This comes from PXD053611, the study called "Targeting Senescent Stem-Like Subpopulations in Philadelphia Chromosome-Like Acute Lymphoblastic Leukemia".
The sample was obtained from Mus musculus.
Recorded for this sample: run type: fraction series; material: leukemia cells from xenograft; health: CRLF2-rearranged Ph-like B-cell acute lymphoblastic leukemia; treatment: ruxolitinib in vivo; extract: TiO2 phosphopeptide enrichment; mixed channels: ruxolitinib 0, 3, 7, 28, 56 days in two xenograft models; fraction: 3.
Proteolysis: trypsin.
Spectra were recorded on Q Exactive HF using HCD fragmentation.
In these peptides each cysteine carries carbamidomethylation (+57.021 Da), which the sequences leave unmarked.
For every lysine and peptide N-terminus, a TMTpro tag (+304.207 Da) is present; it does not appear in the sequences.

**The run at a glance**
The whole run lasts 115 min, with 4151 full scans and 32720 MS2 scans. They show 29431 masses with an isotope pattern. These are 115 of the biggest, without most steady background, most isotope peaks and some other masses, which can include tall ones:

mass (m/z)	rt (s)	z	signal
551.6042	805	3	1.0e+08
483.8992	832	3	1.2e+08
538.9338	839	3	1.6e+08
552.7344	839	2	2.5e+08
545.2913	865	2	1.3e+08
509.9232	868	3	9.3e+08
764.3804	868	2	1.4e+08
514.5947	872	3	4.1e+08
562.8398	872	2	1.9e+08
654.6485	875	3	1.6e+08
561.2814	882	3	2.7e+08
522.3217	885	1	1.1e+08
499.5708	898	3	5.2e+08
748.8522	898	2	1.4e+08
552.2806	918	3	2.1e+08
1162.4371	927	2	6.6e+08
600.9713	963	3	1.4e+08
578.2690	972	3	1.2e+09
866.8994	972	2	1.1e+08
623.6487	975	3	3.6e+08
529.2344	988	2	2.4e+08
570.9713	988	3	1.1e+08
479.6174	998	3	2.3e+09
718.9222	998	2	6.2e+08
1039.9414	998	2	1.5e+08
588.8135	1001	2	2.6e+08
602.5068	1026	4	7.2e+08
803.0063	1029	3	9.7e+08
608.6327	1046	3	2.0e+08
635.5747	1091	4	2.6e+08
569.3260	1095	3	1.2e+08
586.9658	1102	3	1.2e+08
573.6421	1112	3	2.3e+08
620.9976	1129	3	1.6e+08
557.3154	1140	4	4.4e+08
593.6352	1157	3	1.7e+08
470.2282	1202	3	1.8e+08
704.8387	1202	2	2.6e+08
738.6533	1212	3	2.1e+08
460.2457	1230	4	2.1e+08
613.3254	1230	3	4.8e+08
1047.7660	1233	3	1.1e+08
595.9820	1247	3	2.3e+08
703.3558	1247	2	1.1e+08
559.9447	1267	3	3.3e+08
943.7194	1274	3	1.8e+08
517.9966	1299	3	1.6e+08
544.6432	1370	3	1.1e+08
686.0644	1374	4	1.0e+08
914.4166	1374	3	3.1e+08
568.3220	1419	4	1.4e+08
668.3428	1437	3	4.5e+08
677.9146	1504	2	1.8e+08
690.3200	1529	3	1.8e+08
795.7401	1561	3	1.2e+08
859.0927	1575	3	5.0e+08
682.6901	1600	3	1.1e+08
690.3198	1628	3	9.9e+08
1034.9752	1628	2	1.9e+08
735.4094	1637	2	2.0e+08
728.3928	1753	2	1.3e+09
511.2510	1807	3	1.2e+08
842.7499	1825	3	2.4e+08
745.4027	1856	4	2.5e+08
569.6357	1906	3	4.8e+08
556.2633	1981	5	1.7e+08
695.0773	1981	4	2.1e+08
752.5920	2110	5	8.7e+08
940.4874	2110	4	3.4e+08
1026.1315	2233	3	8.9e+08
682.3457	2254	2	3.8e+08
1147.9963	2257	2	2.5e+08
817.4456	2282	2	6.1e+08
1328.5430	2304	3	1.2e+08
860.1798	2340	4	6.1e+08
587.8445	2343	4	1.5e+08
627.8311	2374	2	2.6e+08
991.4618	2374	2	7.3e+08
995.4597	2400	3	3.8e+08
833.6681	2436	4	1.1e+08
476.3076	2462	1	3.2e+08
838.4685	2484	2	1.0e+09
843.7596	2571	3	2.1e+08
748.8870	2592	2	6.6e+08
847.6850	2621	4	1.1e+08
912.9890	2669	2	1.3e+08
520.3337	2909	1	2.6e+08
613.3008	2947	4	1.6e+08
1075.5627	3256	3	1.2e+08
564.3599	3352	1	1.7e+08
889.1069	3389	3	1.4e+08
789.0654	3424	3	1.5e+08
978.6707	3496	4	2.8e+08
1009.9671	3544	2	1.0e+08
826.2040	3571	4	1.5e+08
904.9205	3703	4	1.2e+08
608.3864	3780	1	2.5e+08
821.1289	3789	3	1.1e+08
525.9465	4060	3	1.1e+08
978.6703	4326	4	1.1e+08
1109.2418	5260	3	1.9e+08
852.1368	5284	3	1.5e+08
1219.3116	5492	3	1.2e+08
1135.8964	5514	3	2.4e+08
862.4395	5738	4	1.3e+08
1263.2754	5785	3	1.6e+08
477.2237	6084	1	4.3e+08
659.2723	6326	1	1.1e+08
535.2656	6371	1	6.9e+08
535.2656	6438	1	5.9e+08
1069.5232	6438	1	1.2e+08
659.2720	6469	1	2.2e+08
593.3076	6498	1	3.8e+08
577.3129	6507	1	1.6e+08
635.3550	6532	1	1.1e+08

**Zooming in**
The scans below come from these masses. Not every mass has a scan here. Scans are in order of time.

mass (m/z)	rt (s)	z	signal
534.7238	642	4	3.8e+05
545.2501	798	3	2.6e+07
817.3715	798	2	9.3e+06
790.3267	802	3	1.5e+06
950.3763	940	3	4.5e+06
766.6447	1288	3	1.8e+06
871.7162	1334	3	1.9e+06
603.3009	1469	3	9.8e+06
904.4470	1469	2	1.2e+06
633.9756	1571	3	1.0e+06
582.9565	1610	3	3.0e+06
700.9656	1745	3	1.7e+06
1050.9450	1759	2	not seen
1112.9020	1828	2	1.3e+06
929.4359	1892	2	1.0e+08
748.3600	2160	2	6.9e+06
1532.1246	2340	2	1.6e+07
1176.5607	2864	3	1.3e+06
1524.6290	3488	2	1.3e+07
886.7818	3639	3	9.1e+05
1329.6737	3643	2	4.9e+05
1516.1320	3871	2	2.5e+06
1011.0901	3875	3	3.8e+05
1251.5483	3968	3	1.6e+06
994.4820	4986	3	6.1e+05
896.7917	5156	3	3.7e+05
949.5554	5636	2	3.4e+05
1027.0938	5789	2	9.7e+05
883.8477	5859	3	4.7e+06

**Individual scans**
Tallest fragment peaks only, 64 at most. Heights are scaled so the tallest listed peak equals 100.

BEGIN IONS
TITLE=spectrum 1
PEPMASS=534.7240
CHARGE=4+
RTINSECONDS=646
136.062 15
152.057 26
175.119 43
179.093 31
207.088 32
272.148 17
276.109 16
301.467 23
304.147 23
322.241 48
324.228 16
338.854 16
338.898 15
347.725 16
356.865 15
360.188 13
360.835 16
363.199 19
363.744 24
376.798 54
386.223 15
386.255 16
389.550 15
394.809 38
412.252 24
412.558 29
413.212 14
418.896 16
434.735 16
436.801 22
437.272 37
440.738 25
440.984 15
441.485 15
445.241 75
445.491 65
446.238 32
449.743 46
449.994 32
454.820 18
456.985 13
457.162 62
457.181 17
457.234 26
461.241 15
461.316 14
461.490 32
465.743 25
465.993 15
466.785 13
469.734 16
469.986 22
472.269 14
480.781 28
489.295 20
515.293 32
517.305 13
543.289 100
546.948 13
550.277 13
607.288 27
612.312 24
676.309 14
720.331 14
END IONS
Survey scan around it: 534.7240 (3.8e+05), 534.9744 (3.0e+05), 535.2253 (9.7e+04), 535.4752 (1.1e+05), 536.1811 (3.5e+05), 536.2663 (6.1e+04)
What each peak is: 175.119 y1 +R; 363.199 y3 +ST; 607.288 y5 +PM[Oxidation]; 304.147 y5²⁺; 461.316 b1 +R; 461.241 b4²⁺ +RHS[Phospho]; 446.238 y4-CH4SO; 543.289 y5-CH4SO; 272.148 y5-CH4SO²⁺; 676.309 y6-H3PO4; 412.252 b4-H3PO4²⁺; 480.781 b5-H3PO4²⁺
Top hit: RRHS[Phospho]HS[Phospho]HS[Phospho]PM[Oxidation]STR (leaning)

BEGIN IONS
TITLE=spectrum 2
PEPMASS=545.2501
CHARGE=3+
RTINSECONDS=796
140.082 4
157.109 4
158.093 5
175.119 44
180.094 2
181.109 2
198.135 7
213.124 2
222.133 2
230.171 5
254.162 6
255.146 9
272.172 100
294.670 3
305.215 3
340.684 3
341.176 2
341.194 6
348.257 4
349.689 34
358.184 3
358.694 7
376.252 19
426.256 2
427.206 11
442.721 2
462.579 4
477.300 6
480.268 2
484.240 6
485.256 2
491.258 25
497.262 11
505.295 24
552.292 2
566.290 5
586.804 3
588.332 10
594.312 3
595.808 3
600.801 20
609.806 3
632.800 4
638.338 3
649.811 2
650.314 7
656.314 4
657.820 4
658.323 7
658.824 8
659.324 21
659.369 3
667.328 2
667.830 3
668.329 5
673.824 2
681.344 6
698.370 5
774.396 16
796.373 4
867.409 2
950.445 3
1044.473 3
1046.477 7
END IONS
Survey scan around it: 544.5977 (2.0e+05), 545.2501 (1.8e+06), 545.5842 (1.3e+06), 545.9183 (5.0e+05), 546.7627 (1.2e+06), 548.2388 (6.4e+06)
What each peak is: 175.119 y1 +R; 272.172 y2 +P; 376.252 b1 +A; 505.295 b2 +E; 157.109 y1-H2O; 158.093 y1-NH3; 254.162 y2-H2O; 255.146 y2-NH3; 341.194 y3-H3PO4; 698.370 y6-H3PO4; 349.689 y6-H3PO4²⁺; 442.721 y8-H3PO4²⁺; 588.332 b3-CH4SO; 659.369 b4-CH4SO; 774.396 b5-CH4SO; 632.800 b9-H3PO4²⁺; 348.257 a1; 477.300 a2; 358.184 internal-SNR; 305.215 cleaved tag
Top hit: AEM[Oxidation]ADSNRS[Phospho]PR (confident)

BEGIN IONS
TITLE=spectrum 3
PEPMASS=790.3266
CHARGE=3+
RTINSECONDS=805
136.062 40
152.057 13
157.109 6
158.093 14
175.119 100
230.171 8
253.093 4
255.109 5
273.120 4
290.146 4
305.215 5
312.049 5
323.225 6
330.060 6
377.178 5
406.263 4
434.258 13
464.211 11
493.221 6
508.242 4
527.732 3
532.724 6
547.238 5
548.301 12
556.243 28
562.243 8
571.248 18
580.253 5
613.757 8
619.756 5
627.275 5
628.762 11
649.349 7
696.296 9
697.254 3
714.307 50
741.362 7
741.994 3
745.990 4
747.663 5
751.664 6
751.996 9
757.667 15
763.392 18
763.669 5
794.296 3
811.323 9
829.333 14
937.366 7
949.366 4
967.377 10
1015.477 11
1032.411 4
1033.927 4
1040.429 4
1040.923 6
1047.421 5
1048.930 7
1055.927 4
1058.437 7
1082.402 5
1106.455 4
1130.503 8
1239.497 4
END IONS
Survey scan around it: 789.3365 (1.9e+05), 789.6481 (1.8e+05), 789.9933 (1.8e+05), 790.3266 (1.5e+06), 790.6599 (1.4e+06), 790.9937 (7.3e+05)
What each peak is: 175.119 y1 +R; 290.146 y2 +D; 377.178 y3 +S; 464.211 y4 +S; 627.275 y5 +Y; 714.307 y6 +S; 829.333 y7 +D; 493.221 y8²⁺ +R; 434.258 b1 +E; 548.301 b2 +N; 649.349 b3 +T; 763.392 b4 +N; 1015.477 b6 +HD; 508.242 b6²⁺; 1130.503 b7 +D; 157.109 y1-H2O; 158.093 y1-NH3; 273.120 y2-NH3; 696.296 y6-H2O; 811.323 y7-H2O; 527.732 y9-H3PO4²⁺; 571.248 y10-H3PO4²⁺; 628.762 y11-H3PO4²⁺; 406.263 a1; 757.667 parent-H3PO4³⁺; 253.093 internal-HD; 305.215 cleaved tag
Top hit: ENTNHDDSS[Phospho]RDSYSSDR (leaning) or ENTNHDDS[Phospho]SRDSYSSDR (doubtful)

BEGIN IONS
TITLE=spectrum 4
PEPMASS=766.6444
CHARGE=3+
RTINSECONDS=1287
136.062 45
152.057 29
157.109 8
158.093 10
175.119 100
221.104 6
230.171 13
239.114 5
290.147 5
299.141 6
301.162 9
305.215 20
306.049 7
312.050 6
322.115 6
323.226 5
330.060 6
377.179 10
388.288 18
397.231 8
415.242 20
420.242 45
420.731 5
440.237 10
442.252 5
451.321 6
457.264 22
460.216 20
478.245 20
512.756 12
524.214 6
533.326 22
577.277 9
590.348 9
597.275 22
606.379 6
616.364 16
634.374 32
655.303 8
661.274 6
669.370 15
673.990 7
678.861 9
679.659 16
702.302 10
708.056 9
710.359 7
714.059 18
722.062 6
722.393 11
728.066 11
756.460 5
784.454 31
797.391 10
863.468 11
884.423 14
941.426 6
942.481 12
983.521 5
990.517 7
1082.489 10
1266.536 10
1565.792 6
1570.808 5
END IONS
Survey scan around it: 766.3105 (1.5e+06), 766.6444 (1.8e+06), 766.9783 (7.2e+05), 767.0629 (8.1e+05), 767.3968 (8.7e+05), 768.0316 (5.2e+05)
What each peak is: 175.119 y1 +R; 290.147 y2 +D; 377.179 y3 +S; 524.214 y4 +M[Oxidation]; 661.274 y5 +H; 420.242 b1 +D; 533.326 b2 +L; 634.374 b3 +T; 157.109 y1-H2O; 158.093 y1-NH3; 460.216 y4-CH4SO; 597.275 y5-CH4SO; 710.359 y6-CH4SO; 616.364 b3-H2O; 420.731 b5-H3PO4²⁺; 478.245 b6-H3PO4²⁺; 606.379 a3; 305.215 cleaved tag
Top hit: DLTHS[Phospho]DSESS[Phospho]LHM[Oxidation]SDR via the M+1 peak (tentative) or DLTHS[Phospho]DSES[Phospho]SLHM[Oxidation]SDR via the M+1 peak (doubtful) or DLTHS[Phospho]DS[Phospho]ESSLHM[Oxidation]SDR via the M+1 peak (doubtful)

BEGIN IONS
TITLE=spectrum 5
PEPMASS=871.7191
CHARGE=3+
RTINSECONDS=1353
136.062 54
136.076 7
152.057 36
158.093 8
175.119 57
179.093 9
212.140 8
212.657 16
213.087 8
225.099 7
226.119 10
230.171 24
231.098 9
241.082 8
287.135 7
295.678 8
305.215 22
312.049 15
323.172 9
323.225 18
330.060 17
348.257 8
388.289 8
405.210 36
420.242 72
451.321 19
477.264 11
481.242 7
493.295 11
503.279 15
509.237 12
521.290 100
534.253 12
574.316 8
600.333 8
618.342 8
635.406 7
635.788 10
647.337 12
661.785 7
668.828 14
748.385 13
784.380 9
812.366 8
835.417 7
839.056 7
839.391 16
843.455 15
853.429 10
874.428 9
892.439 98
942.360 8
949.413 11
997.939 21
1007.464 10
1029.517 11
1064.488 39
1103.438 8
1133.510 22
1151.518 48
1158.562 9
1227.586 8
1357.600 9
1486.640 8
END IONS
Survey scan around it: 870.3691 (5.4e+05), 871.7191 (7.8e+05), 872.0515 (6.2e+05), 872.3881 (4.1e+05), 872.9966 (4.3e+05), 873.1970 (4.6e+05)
What each peak is: 175.119 y1 +R; 405.210 y3 +TE; 534.253 y4 +E; 647.337 y5 +L; 748.385 y6 +T; 835.417 y7 +S; 892.439 y8 +G; 1007.464 y9 +D; 1064.488 y10 +G; 1151.518 y11 +S; 420.242 b1 +D; 521.290 b2 +T; 618.342 b3 +P; 843.455 b5 +PQ; 1029.517 b7 +GE; 1158.562 b8 +E; 158.093 y1-NH3; 287.135 y2-NH3; 874.428 y8-H2O; 1133.510 y11-H2O; 635.788 y12-H2O²⁺; 1357.600 y13-H3PO4; 1486.640 y14-H3PO4; 949.413 y18-H3PO4²⁺; 997.939 y19-H3PO4²⁺; 503.279 b2-H2O; 600.333 b3-H2O; 1227.586 b9-H3PO4; 812.366 b13-H3PO4²⁺; 493.295 a2; 839.056 parent-H3PO4³⁺; 213.087 internal-ET-H2O; 225.099 internal-HS; 226.119 internal-PQ; 231.098 internal-ET; 323.172 internal-PPQ; 509.237 internal-PPQGE; 305.215 cleaved tag; 839.391 parent-H3PO4³⁺+i
Top hit: DTPPQGEES[Phospho]HSGDGSTLETER (tentative) or DTPPQGEESHS[Phospho]GDGSTLETER (doubtful)

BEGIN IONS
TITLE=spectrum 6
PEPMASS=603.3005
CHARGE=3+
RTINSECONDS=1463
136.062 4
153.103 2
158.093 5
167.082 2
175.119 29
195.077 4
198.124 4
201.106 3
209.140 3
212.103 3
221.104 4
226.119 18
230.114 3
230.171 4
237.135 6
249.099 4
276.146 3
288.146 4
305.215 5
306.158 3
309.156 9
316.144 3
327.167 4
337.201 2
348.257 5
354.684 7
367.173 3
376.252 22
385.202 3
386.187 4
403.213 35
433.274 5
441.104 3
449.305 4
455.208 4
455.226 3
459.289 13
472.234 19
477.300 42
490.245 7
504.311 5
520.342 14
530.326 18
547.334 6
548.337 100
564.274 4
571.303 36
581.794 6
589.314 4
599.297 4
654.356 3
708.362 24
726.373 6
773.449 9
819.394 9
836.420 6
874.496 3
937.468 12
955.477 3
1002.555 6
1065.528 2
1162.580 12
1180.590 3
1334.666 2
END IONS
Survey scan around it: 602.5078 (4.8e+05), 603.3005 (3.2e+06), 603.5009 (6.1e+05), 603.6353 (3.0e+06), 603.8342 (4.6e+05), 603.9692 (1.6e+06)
What each peak is: 175.119 y1 +R; 306.158 y2 +M; 403.213 y3 +P; 376.252 b1 +A; 477.300 b2 +T; 548.337 b3 +A; 773.449 b5 +PQ; 874.496 b6 +T; 1002.555 b7 +Q; 158.093 y1-NH3; 385.202 y3-H2O; 386.187 y3-NH3; 472.234 y4-H3PO4; 571.303 y5-H3PO4; 708.362 y6-H3PO4; 354.684 y6-H3PO4²⁺; 836.420 y7-H3PO4; 937.468 y8-H3PO4; 1065.528 y9-H3PO4; 1162.580 y10-H3PO4; 581.794 y10-H3PO4²⁺; 1334.666 y12-H3PO4; 459.289 b2-H2O; 530.326 b3-H2O; 654.356 b10-H3PO4²⁺; 348.257 a1; 449.305 a2; 520.342 a3; 198.124 internal-PQ-CO; 209.140 internal-HV-CO; 212.103 internal-QT-H2O; 226.119 internal-PQ; 230.114 internal-QT; 237.135 internal-HV; 309.156 internal-PQT-H2O; 327.167 internal-PQT; 367.173 internal-TQH; 455.226 internal-PQTQ; 305.215 cleaved tag
Top hit: ATAPQTQHVS[Phospho]PMR (confident)

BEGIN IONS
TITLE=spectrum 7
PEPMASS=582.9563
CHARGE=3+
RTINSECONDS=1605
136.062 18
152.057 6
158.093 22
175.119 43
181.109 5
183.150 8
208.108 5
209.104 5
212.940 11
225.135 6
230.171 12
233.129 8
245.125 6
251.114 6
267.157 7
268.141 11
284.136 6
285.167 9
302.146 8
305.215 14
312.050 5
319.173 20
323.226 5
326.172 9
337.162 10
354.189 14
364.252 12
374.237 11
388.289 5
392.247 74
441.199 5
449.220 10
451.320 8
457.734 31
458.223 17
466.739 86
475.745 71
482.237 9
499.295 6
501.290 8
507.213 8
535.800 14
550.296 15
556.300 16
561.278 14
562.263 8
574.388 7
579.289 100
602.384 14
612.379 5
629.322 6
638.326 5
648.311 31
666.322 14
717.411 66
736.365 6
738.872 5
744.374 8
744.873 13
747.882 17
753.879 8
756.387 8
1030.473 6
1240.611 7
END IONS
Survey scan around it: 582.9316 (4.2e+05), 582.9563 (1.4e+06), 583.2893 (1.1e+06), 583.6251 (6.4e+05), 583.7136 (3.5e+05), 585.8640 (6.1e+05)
What each peak is: 175.119 y1 +R; 319.173 y3 +GS; 482.237 y4 +Y; 579.289 y5 +P; 392.247 b1 +S; 602.384 b3 +PL; 717.411 b4 +D; 501.290 b6²⁺ +QR; 158.093 y1-NH3; 245.125 y2-NH3; 302.146 y3-NH3; 561.278 y5-H2O; 562.263 y5-NH3; 648.311 y6-H3PO4; 466.739 y8-H3PO4²⁺; 507.213 y8-NH3²⁺; 629.322 y11-H3PO4²⁺; 535.800 b7-H3PO4²⁺; 364.252 a1; 574.388 a3; 550.296 parent-H3PO4³⁺; 285.167 internal-QR; 326.172 internal-PLD; 305.215 cleaved tag
Top hit: SPLDQRS[Phospho]PYGSR (confident)

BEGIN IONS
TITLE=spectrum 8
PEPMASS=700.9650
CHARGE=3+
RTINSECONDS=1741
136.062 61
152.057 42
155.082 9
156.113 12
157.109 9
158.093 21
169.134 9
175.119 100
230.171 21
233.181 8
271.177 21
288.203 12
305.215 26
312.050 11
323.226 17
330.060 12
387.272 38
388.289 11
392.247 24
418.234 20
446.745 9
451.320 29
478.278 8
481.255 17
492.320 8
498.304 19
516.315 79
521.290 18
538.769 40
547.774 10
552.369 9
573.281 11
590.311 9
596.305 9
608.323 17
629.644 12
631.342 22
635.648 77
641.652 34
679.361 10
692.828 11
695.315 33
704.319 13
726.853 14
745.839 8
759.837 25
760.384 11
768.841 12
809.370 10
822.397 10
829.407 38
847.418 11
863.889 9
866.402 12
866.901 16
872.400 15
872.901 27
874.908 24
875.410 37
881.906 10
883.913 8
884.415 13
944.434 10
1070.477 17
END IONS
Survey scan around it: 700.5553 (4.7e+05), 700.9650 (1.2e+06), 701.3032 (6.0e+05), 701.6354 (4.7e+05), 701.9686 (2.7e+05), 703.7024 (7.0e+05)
What each peak is: 175.119 y1 +R; 288.203 y2 +L; 387.272 y3 +V; 516.315 y4 +E; 631.342 y5 +D; 760.384 y6 +E; 392.247 b1 +S; 521.290 b2 +E; 608.323 b3 +S; 679.361 b4 +A; 418.234 b5²⁺ +R; 446.745 b6²⁺ +G; 157.109 y1-H2O; 158.093 y1-NH3; 271.177 y2-NH3; 498.304 y4-H2O; 829.407 y7-H3PO4; 944.434 y8-H3PO4; 590.311 b3-H2O; 481.255 b7-H3PO4²⁺; 538.769 b8-H3PO4²⁺; 305.215 cleaved tag
Top hit: SESARGS[Phospho]DS[Phospho]EDEVLR (confident)

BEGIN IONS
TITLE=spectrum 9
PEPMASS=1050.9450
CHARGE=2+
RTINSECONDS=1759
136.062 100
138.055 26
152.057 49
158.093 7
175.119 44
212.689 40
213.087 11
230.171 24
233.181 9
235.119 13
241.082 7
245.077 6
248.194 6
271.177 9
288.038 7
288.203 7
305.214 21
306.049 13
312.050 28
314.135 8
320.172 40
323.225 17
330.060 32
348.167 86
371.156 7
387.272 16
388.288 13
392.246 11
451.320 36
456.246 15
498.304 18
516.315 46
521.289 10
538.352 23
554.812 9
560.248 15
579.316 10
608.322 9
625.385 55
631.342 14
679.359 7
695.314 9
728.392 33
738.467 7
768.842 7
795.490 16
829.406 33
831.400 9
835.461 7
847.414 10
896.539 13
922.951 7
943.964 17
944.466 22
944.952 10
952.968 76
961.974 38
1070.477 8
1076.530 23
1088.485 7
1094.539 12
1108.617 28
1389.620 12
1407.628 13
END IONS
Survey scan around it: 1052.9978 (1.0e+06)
The same neutral mass as scan 8, in a different charge state and at about the same time. The peaks in common include that scan's b2, b3, b4, y1, y2, y3, y4 and y5.
What each peak is: 175.119 y1 +R; 288.203 y2 +L; 387.272 y3 +V; 516.315 y4 +E; 631.342 y5 +D; 392.246 b1 +S; 521.289 b2 +E; 608.322 b3 +S; 679.359 b4 +A; 835.461 b5 +R; 158.093 y1-NH3; 271.177 y2-NH3; 498.304 y4-H2O; 829.406 y7-H3PO4; 1076.530 b8-H3PO4; 305.214 cleaved tag
Top hit: SESARGS[Phospho]DS[Phospho]EDEVLR (confident)

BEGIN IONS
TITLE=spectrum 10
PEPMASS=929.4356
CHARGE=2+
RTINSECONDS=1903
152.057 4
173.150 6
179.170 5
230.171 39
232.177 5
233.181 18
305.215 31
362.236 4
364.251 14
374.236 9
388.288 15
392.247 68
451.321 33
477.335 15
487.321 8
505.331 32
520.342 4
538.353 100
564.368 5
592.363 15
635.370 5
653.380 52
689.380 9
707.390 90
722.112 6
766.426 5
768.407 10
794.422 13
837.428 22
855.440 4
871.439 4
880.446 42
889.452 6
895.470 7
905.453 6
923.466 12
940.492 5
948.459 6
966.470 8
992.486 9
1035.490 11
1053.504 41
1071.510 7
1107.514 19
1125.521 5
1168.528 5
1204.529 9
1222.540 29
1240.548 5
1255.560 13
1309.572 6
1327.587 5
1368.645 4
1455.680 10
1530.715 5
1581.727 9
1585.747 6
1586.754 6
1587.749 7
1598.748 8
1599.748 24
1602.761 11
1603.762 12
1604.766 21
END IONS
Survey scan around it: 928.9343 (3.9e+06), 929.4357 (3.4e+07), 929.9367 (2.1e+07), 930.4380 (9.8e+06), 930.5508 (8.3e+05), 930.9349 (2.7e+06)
What each peak is: 451.321 y1 +K; 538.353 y2 +S; 653.380 y3 +D; 768.407 y4 +D; 392.247 b1 +S; 505.331 b2 +L; 592.363 b3 +S; 707.390 b4 +D; 794.422 b5 +S; 923.466 b6 +E; 520.342 y2-H2O; 635.370 y3-H2O; 837.428 y5-H3PO4; 966.470 y6-H3PO4; 1053.504 y7-H3PO4; 1168.528 y8-H3PO4; 1255.560 y9-H3PO4; 1368.645 y10-H3PO4; 487.321 b2-H2O; 689.380 b4-H2O; 905.453 b6-H2O; 992.486 b7-H3PO4; 1107.514 b8-H3PO4; 1222.540 b9-H3PO4; 1309.572 b10-H3PO4; 364.251 a1; 477.335 a2; 564.368 a3; 766.426 a5; 895.470 a6; 880.446 parent-H3PO4²⁺; 305.215 cleaved tag
Top hit: SLSDSES[Phospho]DDSK (confident)

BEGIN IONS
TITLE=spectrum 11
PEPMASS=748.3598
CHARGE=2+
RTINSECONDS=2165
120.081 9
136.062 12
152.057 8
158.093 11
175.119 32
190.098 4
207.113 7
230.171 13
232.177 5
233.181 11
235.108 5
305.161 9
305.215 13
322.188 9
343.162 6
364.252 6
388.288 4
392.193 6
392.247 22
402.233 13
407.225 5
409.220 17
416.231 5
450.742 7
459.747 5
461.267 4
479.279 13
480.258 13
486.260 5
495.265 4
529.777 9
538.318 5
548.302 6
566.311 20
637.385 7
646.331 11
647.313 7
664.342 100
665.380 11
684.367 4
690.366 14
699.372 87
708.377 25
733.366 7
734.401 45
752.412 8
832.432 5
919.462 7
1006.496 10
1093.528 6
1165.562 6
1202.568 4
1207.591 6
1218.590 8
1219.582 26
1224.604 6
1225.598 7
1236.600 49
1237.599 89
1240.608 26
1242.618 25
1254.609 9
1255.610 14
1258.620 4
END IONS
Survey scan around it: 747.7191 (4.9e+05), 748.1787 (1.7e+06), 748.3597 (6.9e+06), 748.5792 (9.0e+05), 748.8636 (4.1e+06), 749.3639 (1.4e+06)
What each peak is: 175.119 y1 +R; 322.188 y2 +F; 409.220 y3 +S; 480.258 y4 +A; 664.342 y6 +PS; 392.247 b1 +S; 479.279 b2 +S; 566.311 b3 +S; 665.380 b4 +V; 158.093 y1-NH3; 305.161 y2-NH3; 392.193 y3-NH3; 646.331 y6-H2O; 647.313 y6-NH3; 733.366 y7-H3PO4; 832.432 y8-H3PO4; 919.462 y9-H3PO4; 1006.496 y10-H3PO4; 461.267 b2-H2O; 548.302 b3-H2O; 734.401 b5-H3PO4; 364.252 a1; 538.318 a3; 637.385 a4; 699.372 parent-H3PO4²⁺; 207.113 internal-SF-CO; 235.108 internal-SF; 343.162 internal-PSAS; 120.081 imm(F); 305.215 cleaved tag
Top hit: SSSVS[Phospho]PSASFR (confident)

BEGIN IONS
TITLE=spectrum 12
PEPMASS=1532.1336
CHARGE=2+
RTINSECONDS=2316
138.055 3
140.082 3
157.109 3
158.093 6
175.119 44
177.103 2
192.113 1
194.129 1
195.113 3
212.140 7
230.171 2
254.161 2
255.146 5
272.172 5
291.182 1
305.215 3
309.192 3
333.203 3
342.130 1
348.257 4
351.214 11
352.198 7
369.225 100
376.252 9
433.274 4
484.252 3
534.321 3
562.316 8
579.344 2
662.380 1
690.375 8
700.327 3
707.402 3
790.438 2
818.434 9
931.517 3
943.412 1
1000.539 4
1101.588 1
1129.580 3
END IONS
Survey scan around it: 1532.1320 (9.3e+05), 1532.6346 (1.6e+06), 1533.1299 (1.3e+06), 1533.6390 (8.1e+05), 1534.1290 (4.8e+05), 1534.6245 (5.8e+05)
What each peak is: 175.119 y1 +R; 272.172 y2 +P; 369.225 y3 +P; 484.252 y4 +D; 700.327 y6 +TD; 943.412 y9 +AGD; 376.252 b1 +A; 433.274 b2 +G; 562.316 b3 +E; 690.375 b4 +Q; 818.434 b5 +Q; 931.517 b6 +L; 157.109 y1-H2O; 158.093 y1-NH3; 254.161 y2-H2O; 255.146 y2-NH3; 351.214 y3-H2O; 352.198 y3-NH3; 1000.539 b7-H3PO4; 1129.580 b8-H3PO4; 348.257 a1; 534.321 a3; 662.380 a4; 790.438 a5; 195.113 internal-PP; 342.130 internal-PED; 305.215 cleaved tag
Top hit: AGEQQLS[Phospho]EPEDM[Oxidation]EM[Oxidation]EAGDTDDPPR (confident)

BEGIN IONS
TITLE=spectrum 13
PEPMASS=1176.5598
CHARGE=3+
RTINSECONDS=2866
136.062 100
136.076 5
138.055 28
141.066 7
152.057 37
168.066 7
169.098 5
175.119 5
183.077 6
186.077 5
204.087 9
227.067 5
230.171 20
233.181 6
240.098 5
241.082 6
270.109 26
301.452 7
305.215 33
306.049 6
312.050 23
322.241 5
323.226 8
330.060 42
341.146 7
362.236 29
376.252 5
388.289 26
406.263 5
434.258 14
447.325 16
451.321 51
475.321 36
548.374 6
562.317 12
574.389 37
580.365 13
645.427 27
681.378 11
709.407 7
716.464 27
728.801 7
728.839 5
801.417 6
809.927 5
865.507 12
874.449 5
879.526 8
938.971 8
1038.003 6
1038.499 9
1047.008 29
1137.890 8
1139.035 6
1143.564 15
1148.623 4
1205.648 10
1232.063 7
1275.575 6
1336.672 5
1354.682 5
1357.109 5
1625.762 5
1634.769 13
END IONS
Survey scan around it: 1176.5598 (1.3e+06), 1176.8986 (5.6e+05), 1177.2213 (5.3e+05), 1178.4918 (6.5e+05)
What each peak is: 451.321 y1 +K; 580.365 y2 +E; 709.407 y3 +E; 865.507 y4 +R; 1148.623 y7 +GPE; 1205.648 y8 +G; 681.378 y9²⁺ +R; 809.927 y11²⁺ +QE; 874.449 y12²⁺ +E; 938.971 y13²⁺ +E; 362.236 b1 +G; 475.321 b2 +L; 574.389 b3 +V; 645.427 b4 +A; 716.464 b5 +A; 879.526 b6 +Y; 1354.682 b11; 801.417 y11-NH3²⁺; 1038.003 y15-H3PO4²⁺; 1139.035 y17-H3PO4²⁺; 1232.063 y19-H3PO4²⁺; 1275.575 y20-H3PO4²⁺; 1357.109 y21-H3PO4²⁺; 1336.672 b11-H2O; 447.325 a2; 1143.564 parent-H3PO4³⁺; 341.146 internal-GGPE; 136.076 imm(Y); 305.215 cleaved tag; 1038.499 y15-H3PO4²⁺+i
Top hit: GLVAAYSGESDS[Phospho]EEEQERGGPEREEK via the M+1 peak (tentative) or GLVAAYSGES[Phospho]DSEEEQERGGPEREEK via the M+1 peak (doubtful)

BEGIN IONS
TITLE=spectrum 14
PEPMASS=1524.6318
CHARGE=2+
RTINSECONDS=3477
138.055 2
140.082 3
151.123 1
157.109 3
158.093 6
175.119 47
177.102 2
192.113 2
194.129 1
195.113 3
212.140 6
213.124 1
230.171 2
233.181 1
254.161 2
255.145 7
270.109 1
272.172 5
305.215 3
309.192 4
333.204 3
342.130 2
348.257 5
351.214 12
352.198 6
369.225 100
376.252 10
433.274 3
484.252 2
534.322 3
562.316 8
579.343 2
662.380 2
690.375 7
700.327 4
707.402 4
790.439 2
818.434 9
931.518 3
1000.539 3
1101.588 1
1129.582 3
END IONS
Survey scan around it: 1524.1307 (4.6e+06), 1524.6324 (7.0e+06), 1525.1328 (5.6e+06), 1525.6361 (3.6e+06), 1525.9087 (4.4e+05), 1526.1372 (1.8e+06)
What each peak is: 175.119 y1 +R; 272.172 y2 +P; 369.225 y3 +P; 484.252 y4 +D; 700.327 y6 +TD; 376.252 b1 +A; 433.274 b2 +G; 562.316 b3 +E; 690.375 b4 +Q; 818.434 b5 +Q; 931.518 b6 +L; 157.109 y1-H2O; 158.093 y1-NH3; 254.161 y2-H2O; 255.145 y2-NH3; 351.214 y3-H2O; 352.198 y3-NH3; 1000.539 b7-H3PO4; 1129.582 b8-H3PO4; 348.257 a1; 534.322 a3; 662.380 a4; 790.439 a5; 195.113 internal-PP; 342.130 internal-PED; 305.215 cleaved tag
Top hit: AGEQQLS[Phospho]EPEDM[Oxidation]EMEAGDTDDPPR via the M+1 peak (tentative) or AGEQQLS[Phospho]EPEDMEM[Oxidation]EAGDTDDPPR via the M+1 peak (tentative)

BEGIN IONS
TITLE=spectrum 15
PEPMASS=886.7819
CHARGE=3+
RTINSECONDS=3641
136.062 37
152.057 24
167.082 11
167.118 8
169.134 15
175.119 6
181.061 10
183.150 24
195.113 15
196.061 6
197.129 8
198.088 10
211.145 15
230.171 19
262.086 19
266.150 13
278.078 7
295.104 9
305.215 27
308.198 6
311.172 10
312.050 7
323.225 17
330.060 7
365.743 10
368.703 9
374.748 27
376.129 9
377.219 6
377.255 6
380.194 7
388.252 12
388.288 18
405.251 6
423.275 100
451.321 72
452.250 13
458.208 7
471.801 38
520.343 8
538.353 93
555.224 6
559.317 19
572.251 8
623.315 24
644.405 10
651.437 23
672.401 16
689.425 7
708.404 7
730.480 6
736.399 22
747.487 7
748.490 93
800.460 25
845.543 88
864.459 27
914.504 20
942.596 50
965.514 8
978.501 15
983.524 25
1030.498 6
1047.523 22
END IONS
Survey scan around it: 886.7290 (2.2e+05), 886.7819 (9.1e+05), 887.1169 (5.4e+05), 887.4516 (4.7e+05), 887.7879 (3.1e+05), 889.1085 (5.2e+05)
What each peak is: 451.321 y1 +K; 538.353 y2 +S; 651.437 y3 +L; 748.490 y4 +P; 374.748 y4²⁺; 845.543 y5 +P; 423.275 y5²⁺; 942.596 y6 +P; 471.801 y6²⁺; 452.250 b1 +M[Oxidation]; 623.315 b3 +GN; 736.399 b4 +L; 864.459 b5 +Q; 978.501 b6 +N; 520.343 y2-H2O; 730.480 y4-H2O; 365.743 y4-H2O²⁺; 559.317 b3-CH4SO; 672.401 b4-CH4SO; 800.460 b5-CH4SO; 914.504 b6-CH4SO; 1047.523 b7-H3PO4; 708.404 a4; 167.118 internal-PP-CO; 169.134 internal-PV-CO; 183.150 internal-PL-CO; 195.113 internal-PP; 197.129 internal-PV; 211.145 internal-PL; 262.086 internal-NM[Oxidation]; 308.198 internal-PPL; 311.172 internal-PVN; 376.129 internal-NM[Oxidation]N; 405.251 internal-PPPL; 458.208 internal-PVNM[Oxidation]; 572.251 internal-PVNM[Oxidation]N; 305.215 cleaved tag
Top hit: M[Oxidation]GNLQNS[Phospho]PVNM[Oxidation]NPPPLSK (confident)

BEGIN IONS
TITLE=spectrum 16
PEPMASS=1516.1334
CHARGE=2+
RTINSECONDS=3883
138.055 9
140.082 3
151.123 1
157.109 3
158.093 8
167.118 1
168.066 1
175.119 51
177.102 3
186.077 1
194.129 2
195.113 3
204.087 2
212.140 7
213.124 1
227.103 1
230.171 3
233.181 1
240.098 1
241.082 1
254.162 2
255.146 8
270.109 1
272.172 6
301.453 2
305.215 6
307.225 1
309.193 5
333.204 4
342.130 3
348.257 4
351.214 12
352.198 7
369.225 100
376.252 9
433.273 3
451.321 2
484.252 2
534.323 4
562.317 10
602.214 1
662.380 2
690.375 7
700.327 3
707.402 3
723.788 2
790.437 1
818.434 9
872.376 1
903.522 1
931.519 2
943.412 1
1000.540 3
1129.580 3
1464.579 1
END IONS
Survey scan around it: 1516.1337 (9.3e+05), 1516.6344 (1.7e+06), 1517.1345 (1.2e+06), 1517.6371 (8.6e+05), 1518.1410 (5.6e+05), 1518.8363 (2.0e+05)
Relative to scan 12, the neutral mass is about 32.00 Da lighter. Shared peaks include scan 12's b5, b6, y1, y2, y3, y4, y6 and y9.
What each peak is: 175.119 y1 +R; 272.172 y2 +P; 369.225 y3 +P; 484.252 y4 +D; 700.327 y6 +TD; 872.376 y8 +GD; 943.412 y9 +A; 376.252 b1 +A; 433.273 b2 +G; 562.317 b3 +E; 690.375 b4 +Q; 818.434 b5 +Q; 931.519 b6 +L; 157.109 y1-H2O; 158.093 y1-NH3; 254.162 y2-H2O; 255.146 y2-NH3; 351.214 y3-H2O; 352.198 y3-NH3; 723.788 y13-NH3²⁺; 1000.540 b7-H3PO4; 1129.580 b8-H3PO4; 348.257 a1; 534.323 a3; 662.380 a4; 790.437 a5; 903.522 a6; 167.118 internal-PP-CO; 195.113 internal-PP; 227.103 internal-EP; 342.130 internal-PED; 602.214 internal-PEDME; 305.215 cleaved tag
Top hit: AGEQQLS[Phospho]EPEDMEMEAGDTDDPPR (confident)

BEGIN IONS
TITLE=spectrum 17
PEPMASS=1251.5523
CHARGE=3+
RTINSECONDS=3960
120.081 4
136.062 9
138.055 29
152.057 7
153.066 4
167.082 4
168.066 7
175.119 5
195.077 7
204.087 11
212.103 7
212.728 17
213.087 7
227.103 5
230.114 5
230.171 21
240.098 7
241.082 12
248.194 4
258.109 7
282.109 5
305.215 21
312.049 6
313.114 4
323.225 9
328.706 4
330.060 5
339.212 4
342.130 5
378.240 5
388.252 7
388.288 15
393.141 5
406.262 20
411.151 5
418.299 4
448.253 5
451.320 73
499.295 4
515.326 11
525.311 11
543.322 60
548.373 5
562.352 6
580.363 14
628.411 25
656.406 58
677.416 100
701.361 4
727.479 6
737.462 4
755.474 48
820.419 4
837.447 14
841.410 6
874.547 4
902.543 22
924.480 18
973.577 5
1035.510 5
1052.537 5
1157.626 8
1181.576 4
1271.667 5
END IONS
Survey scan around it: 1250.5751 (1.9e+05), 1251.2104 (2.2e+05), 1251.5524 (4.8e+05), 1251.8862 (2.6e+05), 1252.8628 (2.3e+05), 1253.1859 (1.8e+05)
What each peak is: 451.320 y1 +K; 580.363 y2 +E; 677.416 y3 +P; 339.212 y3²⁺; 837.447 y4 +C; 924.480 y5 +S; 1052.537 y6 +Q; 1181.576 y7 +E; 406.262 b1 +T; 543.322 b2 +H; 656.406 b3 +I; 328.706 b3²⁺; 755.474 b4 +V; 378.240 b4²⁺; 902.543 b5 +F; 973.577 b6 +A; 562.352 y2-H2O; 820.419 y4-NH3; 1035.510 y6-NH3; 525.311 b2-H2O; 737.462 b4-H2O; 1157.626 b8-H3PO4; 1271.667 b9-H3PO4; 515.326 a2; 628.411 a3; 727.479 a4; 874.547 a5; 212.103 internal-TQ-H2O; 227.103 internal-PE; 230.114 internal-TQ; 240.098 internal-QE-H2O; 258.109 internal-QE; 120.081 imm(F); 305.215 cleaved tag
Top hit: THIVFAS[Phospho]DNES[Phospho]ETEETSTQEQSCPEK via the M+1 peak (doubtful) or THIVFAS[Phospho]DNESETEETS[Phospho]TQEQSCPEK via the M+1 peak (doubtful) or THIVFAS[Phospho]DNESETEET[Phospho]STQEQSCPEK via the M+1 peak (doubtful) or THIVFAS[Phospho]DNESET[Phospho]EETSTQEQSCPEK via the M+1 peak (doubtful)

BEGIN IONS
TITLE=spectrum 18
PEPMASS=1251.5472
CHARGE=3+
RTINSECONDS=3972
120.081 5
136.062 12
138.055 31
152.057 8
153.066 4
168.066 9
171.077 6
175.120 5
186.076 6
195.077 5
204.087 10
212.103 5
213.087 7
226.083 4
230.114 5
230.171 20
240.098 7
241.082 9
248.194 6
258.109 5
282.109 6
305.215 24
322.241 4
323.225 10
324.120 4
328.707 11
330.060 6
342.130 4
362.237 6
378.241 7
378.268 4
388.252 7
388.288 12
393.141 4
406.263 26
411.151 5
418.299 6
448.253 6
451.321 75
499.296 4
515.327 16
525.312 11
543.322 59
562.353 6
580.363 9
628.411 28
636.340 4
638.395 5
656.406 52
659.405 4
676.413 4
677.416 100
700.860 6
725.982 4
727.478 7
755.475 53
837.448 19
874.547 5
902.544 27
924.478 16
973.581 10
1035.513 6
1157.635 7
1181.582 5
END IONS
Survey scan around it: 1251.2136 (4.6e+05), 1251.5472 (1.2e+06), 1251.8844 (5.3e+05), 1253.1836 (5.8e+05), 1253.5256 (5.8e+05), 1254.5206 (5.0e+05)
What each peak is: 451.321 y1 +K; 580.363 y2 +E; 677.416 y3 +P; 837.448 y4 +C; 924.478 y5 +S; 1181.582 y7 +EQ; 406.263 b1 +T; 543.322 b2 +H; 656.406 b3 +I; 328.707 b3²⁺; 755.475 b4 +V; 378.241 b4²⁺; 902.544 b5 +F; 973.581 b6 +A; 562.353 y2-H2O; 659.405 y3-H2O; 1035.513 y6-NH3; 525.312 b2-H2O; 638.395 b3-H2O; 1157.635 b8-H3PO4; 636.340 b9-H3PO4²⁺; 700.860 b10-H3PO4²⁺; 378.268 a1; 515.327 a2; 628.411 a3; 727.478 a4; 874.547 a5; 212.103 internal-TQ-H2O; 230.114 internal-TQ; 240.098 internal-QE-H2O; 258.109 internal-QE; 120.081 imm(F); 305.215 cleaved tag
Top hit: THIVFAS[Phospho]DNES[Phospho]ETEETSTQEQSCPEK via the M+1 peak (doubtful) or THIVFAS[Phospho]DNESETEETS[Phospho]TQEQSCPEK via the M+1 peak (doubtful) or THIVFAS[Phospho]DNESET[Phospho]EETSTQEQSCPEK via the M+1 peak (doubtful) or THIVFAS[Phospho]DNESETEET[Phospho]STQEQSCPEK via the M+1 peak (doubtful)

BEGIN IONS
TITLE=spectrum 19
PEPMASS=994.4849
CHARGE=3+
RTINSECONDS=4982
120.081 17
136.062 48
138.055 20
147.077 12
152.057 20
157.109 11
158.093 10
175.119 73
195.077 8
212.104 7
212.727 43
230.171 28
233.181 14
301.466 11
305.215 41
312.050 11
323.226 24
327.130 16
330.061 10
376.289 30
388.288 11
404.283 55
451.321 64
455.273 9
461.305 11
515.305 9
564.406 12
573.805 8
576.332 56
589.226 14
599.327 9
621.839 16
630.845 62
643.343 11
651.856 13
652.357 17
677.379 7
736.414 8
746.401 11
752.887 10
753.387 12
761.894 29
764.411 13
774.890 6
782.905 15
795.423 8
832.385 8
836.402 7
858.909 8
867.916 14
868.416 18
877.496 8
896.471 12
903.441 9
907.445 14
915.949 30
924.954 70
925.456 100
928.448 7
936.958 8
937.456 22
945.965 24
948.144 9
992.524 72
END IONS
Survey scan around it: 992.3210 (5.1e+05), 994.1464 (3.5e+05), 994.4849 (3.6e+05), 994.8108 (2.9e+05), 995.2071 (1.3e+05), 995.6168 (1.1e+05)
What each peak is: 175.119 y1 +R; 515.305 y4 +PSR; 404.283 b1 +V; 461.305 b2 +G; 576.332 b3 +D; 677.379 b4 +T; 764.411 b5 +S; 877.496 b6 +L; 992.524 b7 +D; 157.109 y1-H2O; 158.093 y1-NH3; 651.856 y12-H3PO4²⁺; 782.905 y14-H3PO4²⁺; 945.965 y17-H3PO4²⁺; 746.401 b5-H2O; 376.289 a1; 736.414 a5; 327.130 internal-DPN; 589.226 internal-PNDFD; 120.081 imm(F); 305.215 cleaved tag; 652.357 y12-H3PO4²⁺+i
Top hit: VGDTSLDPNDFDFTVTGRGS[Phospho]PSRR via the M+1 peak (tentative) or VGDTSLDPNDFDFTVT[Phospho]GRGSPSRR via the M+1 peak (doubtful) or VGDTSLDPNDFDFT[Phospho]VTGRGSPSRR via the M+1 peak (doubtful) or VGDTSLDPNDFDFTVTGRGSPS[Phospho]RR via the M+1 peak (doubtful)

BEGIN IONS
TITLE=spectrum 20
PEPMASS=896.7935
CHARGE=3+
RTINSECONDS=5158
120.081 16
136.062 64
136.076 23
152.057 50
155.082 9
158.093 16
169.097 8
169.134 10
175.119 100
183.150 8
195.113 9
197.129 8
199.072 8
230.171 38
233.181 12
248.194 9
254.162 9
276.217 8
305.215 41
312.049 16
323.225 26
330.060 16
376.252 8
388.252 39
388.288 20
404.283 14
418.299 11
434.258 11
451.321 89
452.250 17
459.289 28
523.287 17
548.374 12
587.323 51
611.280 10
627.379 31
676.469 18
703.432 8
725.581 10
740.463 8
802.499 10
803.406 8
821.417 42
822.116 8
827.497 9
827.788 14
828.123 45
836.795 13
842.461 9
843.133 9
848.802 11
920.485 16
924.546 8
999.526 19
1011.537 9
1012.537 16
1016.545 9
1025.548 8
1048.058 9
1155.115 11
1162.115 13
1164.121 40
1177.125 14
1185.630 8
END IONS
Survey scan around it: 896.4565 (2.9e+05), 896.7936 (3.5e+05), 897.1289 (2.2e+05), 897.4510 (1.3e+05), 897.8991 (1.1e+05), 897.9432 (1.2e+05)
What each peak is: 175.119 y1 +R; 611.280 y5; 821.417 y7 +PL; 920.485 y8 +V; 587.323 y10²⁺ +PR; 452.250 b1 +M[Oxidation]; 523.287 b2 +A; 158.093 y1-NH3; 803.406 y7-H2O; 459.289 b2-CH4SO; 627.379 b4-CH4SO; 740.463 b5-CH4SO; 136.076 imm(Y); 305.215 cleaved tag
Top hit: M[Oxidation]APALS[Phospho]GANLTSPRVPLSAYDR via the M+1 peak (tentative) or M[Oxidation]APALSGANLTS[Phospho]PRVPLSAYDR via the M+1 peak (tentative)

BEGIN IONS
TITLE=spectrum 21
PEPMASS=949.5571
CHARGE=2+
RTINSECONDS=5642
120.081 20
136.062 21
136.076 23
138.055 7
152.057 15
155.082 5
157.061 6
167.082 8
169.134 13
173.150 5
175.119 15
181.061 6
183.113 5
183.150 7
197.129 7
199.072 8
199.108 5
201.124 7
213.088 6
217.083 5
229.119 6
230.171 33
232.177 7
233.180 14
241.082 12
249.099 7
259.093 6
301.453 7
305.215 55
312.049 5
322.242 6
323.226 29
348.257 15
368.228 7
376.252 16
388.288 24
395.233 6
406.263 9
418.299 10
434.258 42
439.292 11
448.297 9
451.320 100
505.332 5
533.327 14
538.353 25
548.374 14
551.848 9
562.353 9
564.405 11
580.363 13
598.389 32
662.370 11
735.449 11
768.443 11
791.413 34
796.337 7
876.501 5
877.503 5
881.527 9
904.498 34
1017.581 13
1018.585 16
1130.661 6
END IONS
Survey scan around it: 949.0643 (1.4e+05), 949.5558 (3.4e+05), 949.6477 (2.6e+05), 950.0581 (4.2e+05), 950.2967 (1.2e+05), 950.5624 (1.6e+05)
What each peak is: 451.320 y1 +K; 538.353 y2 +S; 768.443 y4 +TE; 881.527 y5 +L; 434.258 b1 +E; 533.327 b2 +V; 662.370 b3 +E; 791.413 b4 +E; 904.498 b5 +L; 1017.581 b6 +I; 1130.661 b7 +L; 406.263 a1; 505.332 a2; 876.501 a5; 305.215 cleaved tag; 877.503 a5+i; 1018.585 b6+i
Top hit: EVEELILTESK (confident)

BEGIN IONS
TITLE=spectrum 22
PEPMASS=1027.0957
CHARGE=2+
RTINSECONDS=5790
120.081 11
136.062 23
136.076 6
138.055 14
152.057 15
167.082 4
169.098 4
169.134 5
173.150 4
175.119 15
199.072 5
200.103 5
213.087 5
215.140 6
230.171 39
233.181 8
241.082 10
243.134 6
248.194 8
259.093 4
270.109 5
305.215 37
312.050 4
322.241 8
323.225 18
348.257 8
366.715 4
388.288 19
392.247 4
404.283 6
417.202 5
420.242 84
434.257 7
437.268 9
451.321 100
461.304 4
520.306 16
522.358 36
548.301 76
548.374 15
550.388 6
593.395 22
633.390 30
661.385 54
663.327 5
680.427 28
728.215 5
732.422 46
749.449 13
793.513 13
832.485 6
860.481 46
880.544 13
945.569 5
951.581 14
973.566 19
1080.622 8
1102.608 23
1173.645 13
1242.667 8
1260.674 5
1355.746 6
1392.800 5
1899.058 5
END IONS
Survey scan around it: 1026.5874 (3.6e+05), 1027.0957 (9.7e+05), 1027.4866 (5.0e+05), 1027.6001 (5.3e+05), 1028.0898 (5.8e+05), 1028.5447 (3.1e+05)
What each peak is: 451.321 y1 +K; 522.358 y2 +A; 593.395 y3 +A; 680.427 y4 +S; 793.513 y5 +L; 880.544 y6 +S; 951.581 y7 +A; 1080.622 y8 +E; 1392.800 y11 +AQL; 420.242 b1 +D; 548.301 b2 +Q; 661.385 b3 +I; 732.422 b4 +A; 860.481 b5 +Q; 973.566 b6 +L; 1102.608 b7 +E; 1173.645 b8 +A; 1260.674 b9 +S; 1242.667 b9-H2O; 1355.746 b10-H2O; 392.247 a1; 520.306 a2; 633.390 a3; 832.485 a5; 945.569 a6; 200.103 internal-AQ; 215.140 internal-LE-CO; 243.134 internal-LE; 305.215 cleaved tag
Top hit: DQIAQLEASLSAAK (confident)

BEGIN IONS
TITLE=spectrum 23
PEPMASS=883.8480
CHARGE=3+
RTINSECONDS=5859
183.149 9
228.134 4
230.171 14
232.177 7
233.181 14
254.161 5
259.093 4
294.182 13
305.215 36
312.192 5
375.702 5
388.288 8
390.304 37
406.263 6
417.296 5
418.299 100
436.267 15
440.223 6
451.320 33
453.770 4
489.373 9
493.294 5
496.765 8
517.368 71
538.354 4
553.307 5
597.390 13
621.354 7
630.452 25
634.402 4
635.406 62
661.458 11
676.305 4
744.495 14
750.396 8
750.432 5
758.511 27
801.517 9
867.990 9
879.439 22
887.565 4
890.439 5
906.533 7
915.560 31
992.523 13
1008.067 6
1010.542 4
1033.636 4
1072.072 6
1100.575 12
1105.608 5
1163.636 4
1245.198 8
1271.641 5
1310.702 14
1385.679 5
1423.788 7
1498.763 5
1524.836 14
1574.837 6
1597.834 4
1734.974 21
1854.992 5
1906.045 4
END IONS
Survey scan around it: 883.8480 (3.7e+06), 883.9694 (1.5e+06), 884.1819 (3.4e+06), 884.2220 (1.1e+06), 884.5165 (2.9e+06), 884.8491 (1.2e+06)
What each peak is: 451.320 y1 +K; 538.354 y2 +S; 635.406 y3 +P; 418.299 b1 +I; 517.368 b2 +V; 630.452 b3 +L; 390.304 a1; 489.373 a2; 305.215 cleaved tag
Top hit: IVLGHAT[Phospho]KSFPSSPSK via the M+1 peak (doubtful) or IVLGHATKS[Phospho]FPSSPSK via the M+1 peak (doubtful) or IVLGHATKSFPSS[Phospho]PSK via the M+1 peak (doubtful)

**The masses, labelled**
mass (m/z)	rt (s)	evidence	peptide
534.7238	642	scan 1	RRHS[Phospho]HS[Phospho]HS[Phospho]PM[Oxidation]STR (uncertain)
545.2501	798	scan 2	AEM[Oxidation]ADSNRS[Phospho]PR
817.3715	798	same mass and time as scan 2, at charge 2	AEM[Oxidation]ADSNRS[Phospho]PR
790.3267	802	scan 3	ENTNHDDSS[Phospho]RDSYSSDR (site uncertain)
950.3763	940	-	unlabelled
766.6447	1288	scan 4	DLTHS[Phospho]DSESS[Phospho]LHM[Oxidation]SDR via the M+1 peak (site uncertain)
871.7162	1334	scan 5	DTPPQGEES[Phospho]HSGDGSTLETER (site uncertain)
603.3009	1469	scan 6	ATAPQTQHVS[Phospho]PMR
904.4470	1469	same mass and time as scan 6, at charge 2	ATAPQTQHVS[Phospho]PMR
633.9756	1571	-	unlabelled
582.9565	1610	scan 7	SPLDQRS[Phospho]PYGSR
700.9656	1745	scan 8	SESARGS[Phospho]DS[Phospho]EDEVLR
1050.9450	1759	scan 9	SESARGS[Phospho]DS[Phospho]EDEVLR
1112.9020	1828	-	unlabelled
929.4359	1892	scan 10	SLSDSES[Phospho]DDSK
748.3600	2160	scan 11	SSSVS[Phospho]PSASFR
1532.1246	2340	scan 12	AGEQQLS[Phospho]EPEDM[Oxidation]EM[Oxidation]EAGDTDDPPR
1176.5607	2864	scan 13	GLVAAYSGESDS[Phospho]EEEQERGGPEREEK via the M+1 peak (site uncertain)
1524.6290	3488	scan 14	AGEQQLS[Phospho]EPEDM[Oxidation]EMEAGDTDDPPR via the M+1 peak (site uncertain)
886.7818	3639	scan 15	M[Oxidation]GNLQNS[Phospho]PVNM[Oxidation]NPPPLSK
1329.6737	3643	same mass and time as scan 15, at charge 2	M[Oxidation]GNLQNS[Phospho]PVNM[Oxidation]NPPPLSK
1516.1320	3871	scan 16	AGEQQLS[Phospho]EPEDMEMEAGDTDDPPR
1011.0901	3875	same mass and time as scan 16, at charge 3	AGEQQLS[Phospho]EPEDMEMEAGDTDDPPR
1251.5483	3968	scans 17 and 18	THIVFAS[Phospho]DNES[Phospho]ETEETSTQEQSCPEK via the M+1 peak (site uncertain)
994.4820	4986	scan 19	VGDTSLDPNDFDFTVTGRGS[Phospho]PSRR via the M+1 peak (site uncertain)
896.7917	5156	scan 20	M[Oxidation]APALS[Phospho]GANLTSPRVPLSAYDR via the M+1 peak (site uncertain)
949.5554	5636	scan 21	EVEELILTESK
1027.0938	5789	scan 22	DQIAQLEASLSAAK
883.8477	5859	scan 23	IVLGHAT[Phospho]KSFPSSPSK via the M+1 peak (only a guess)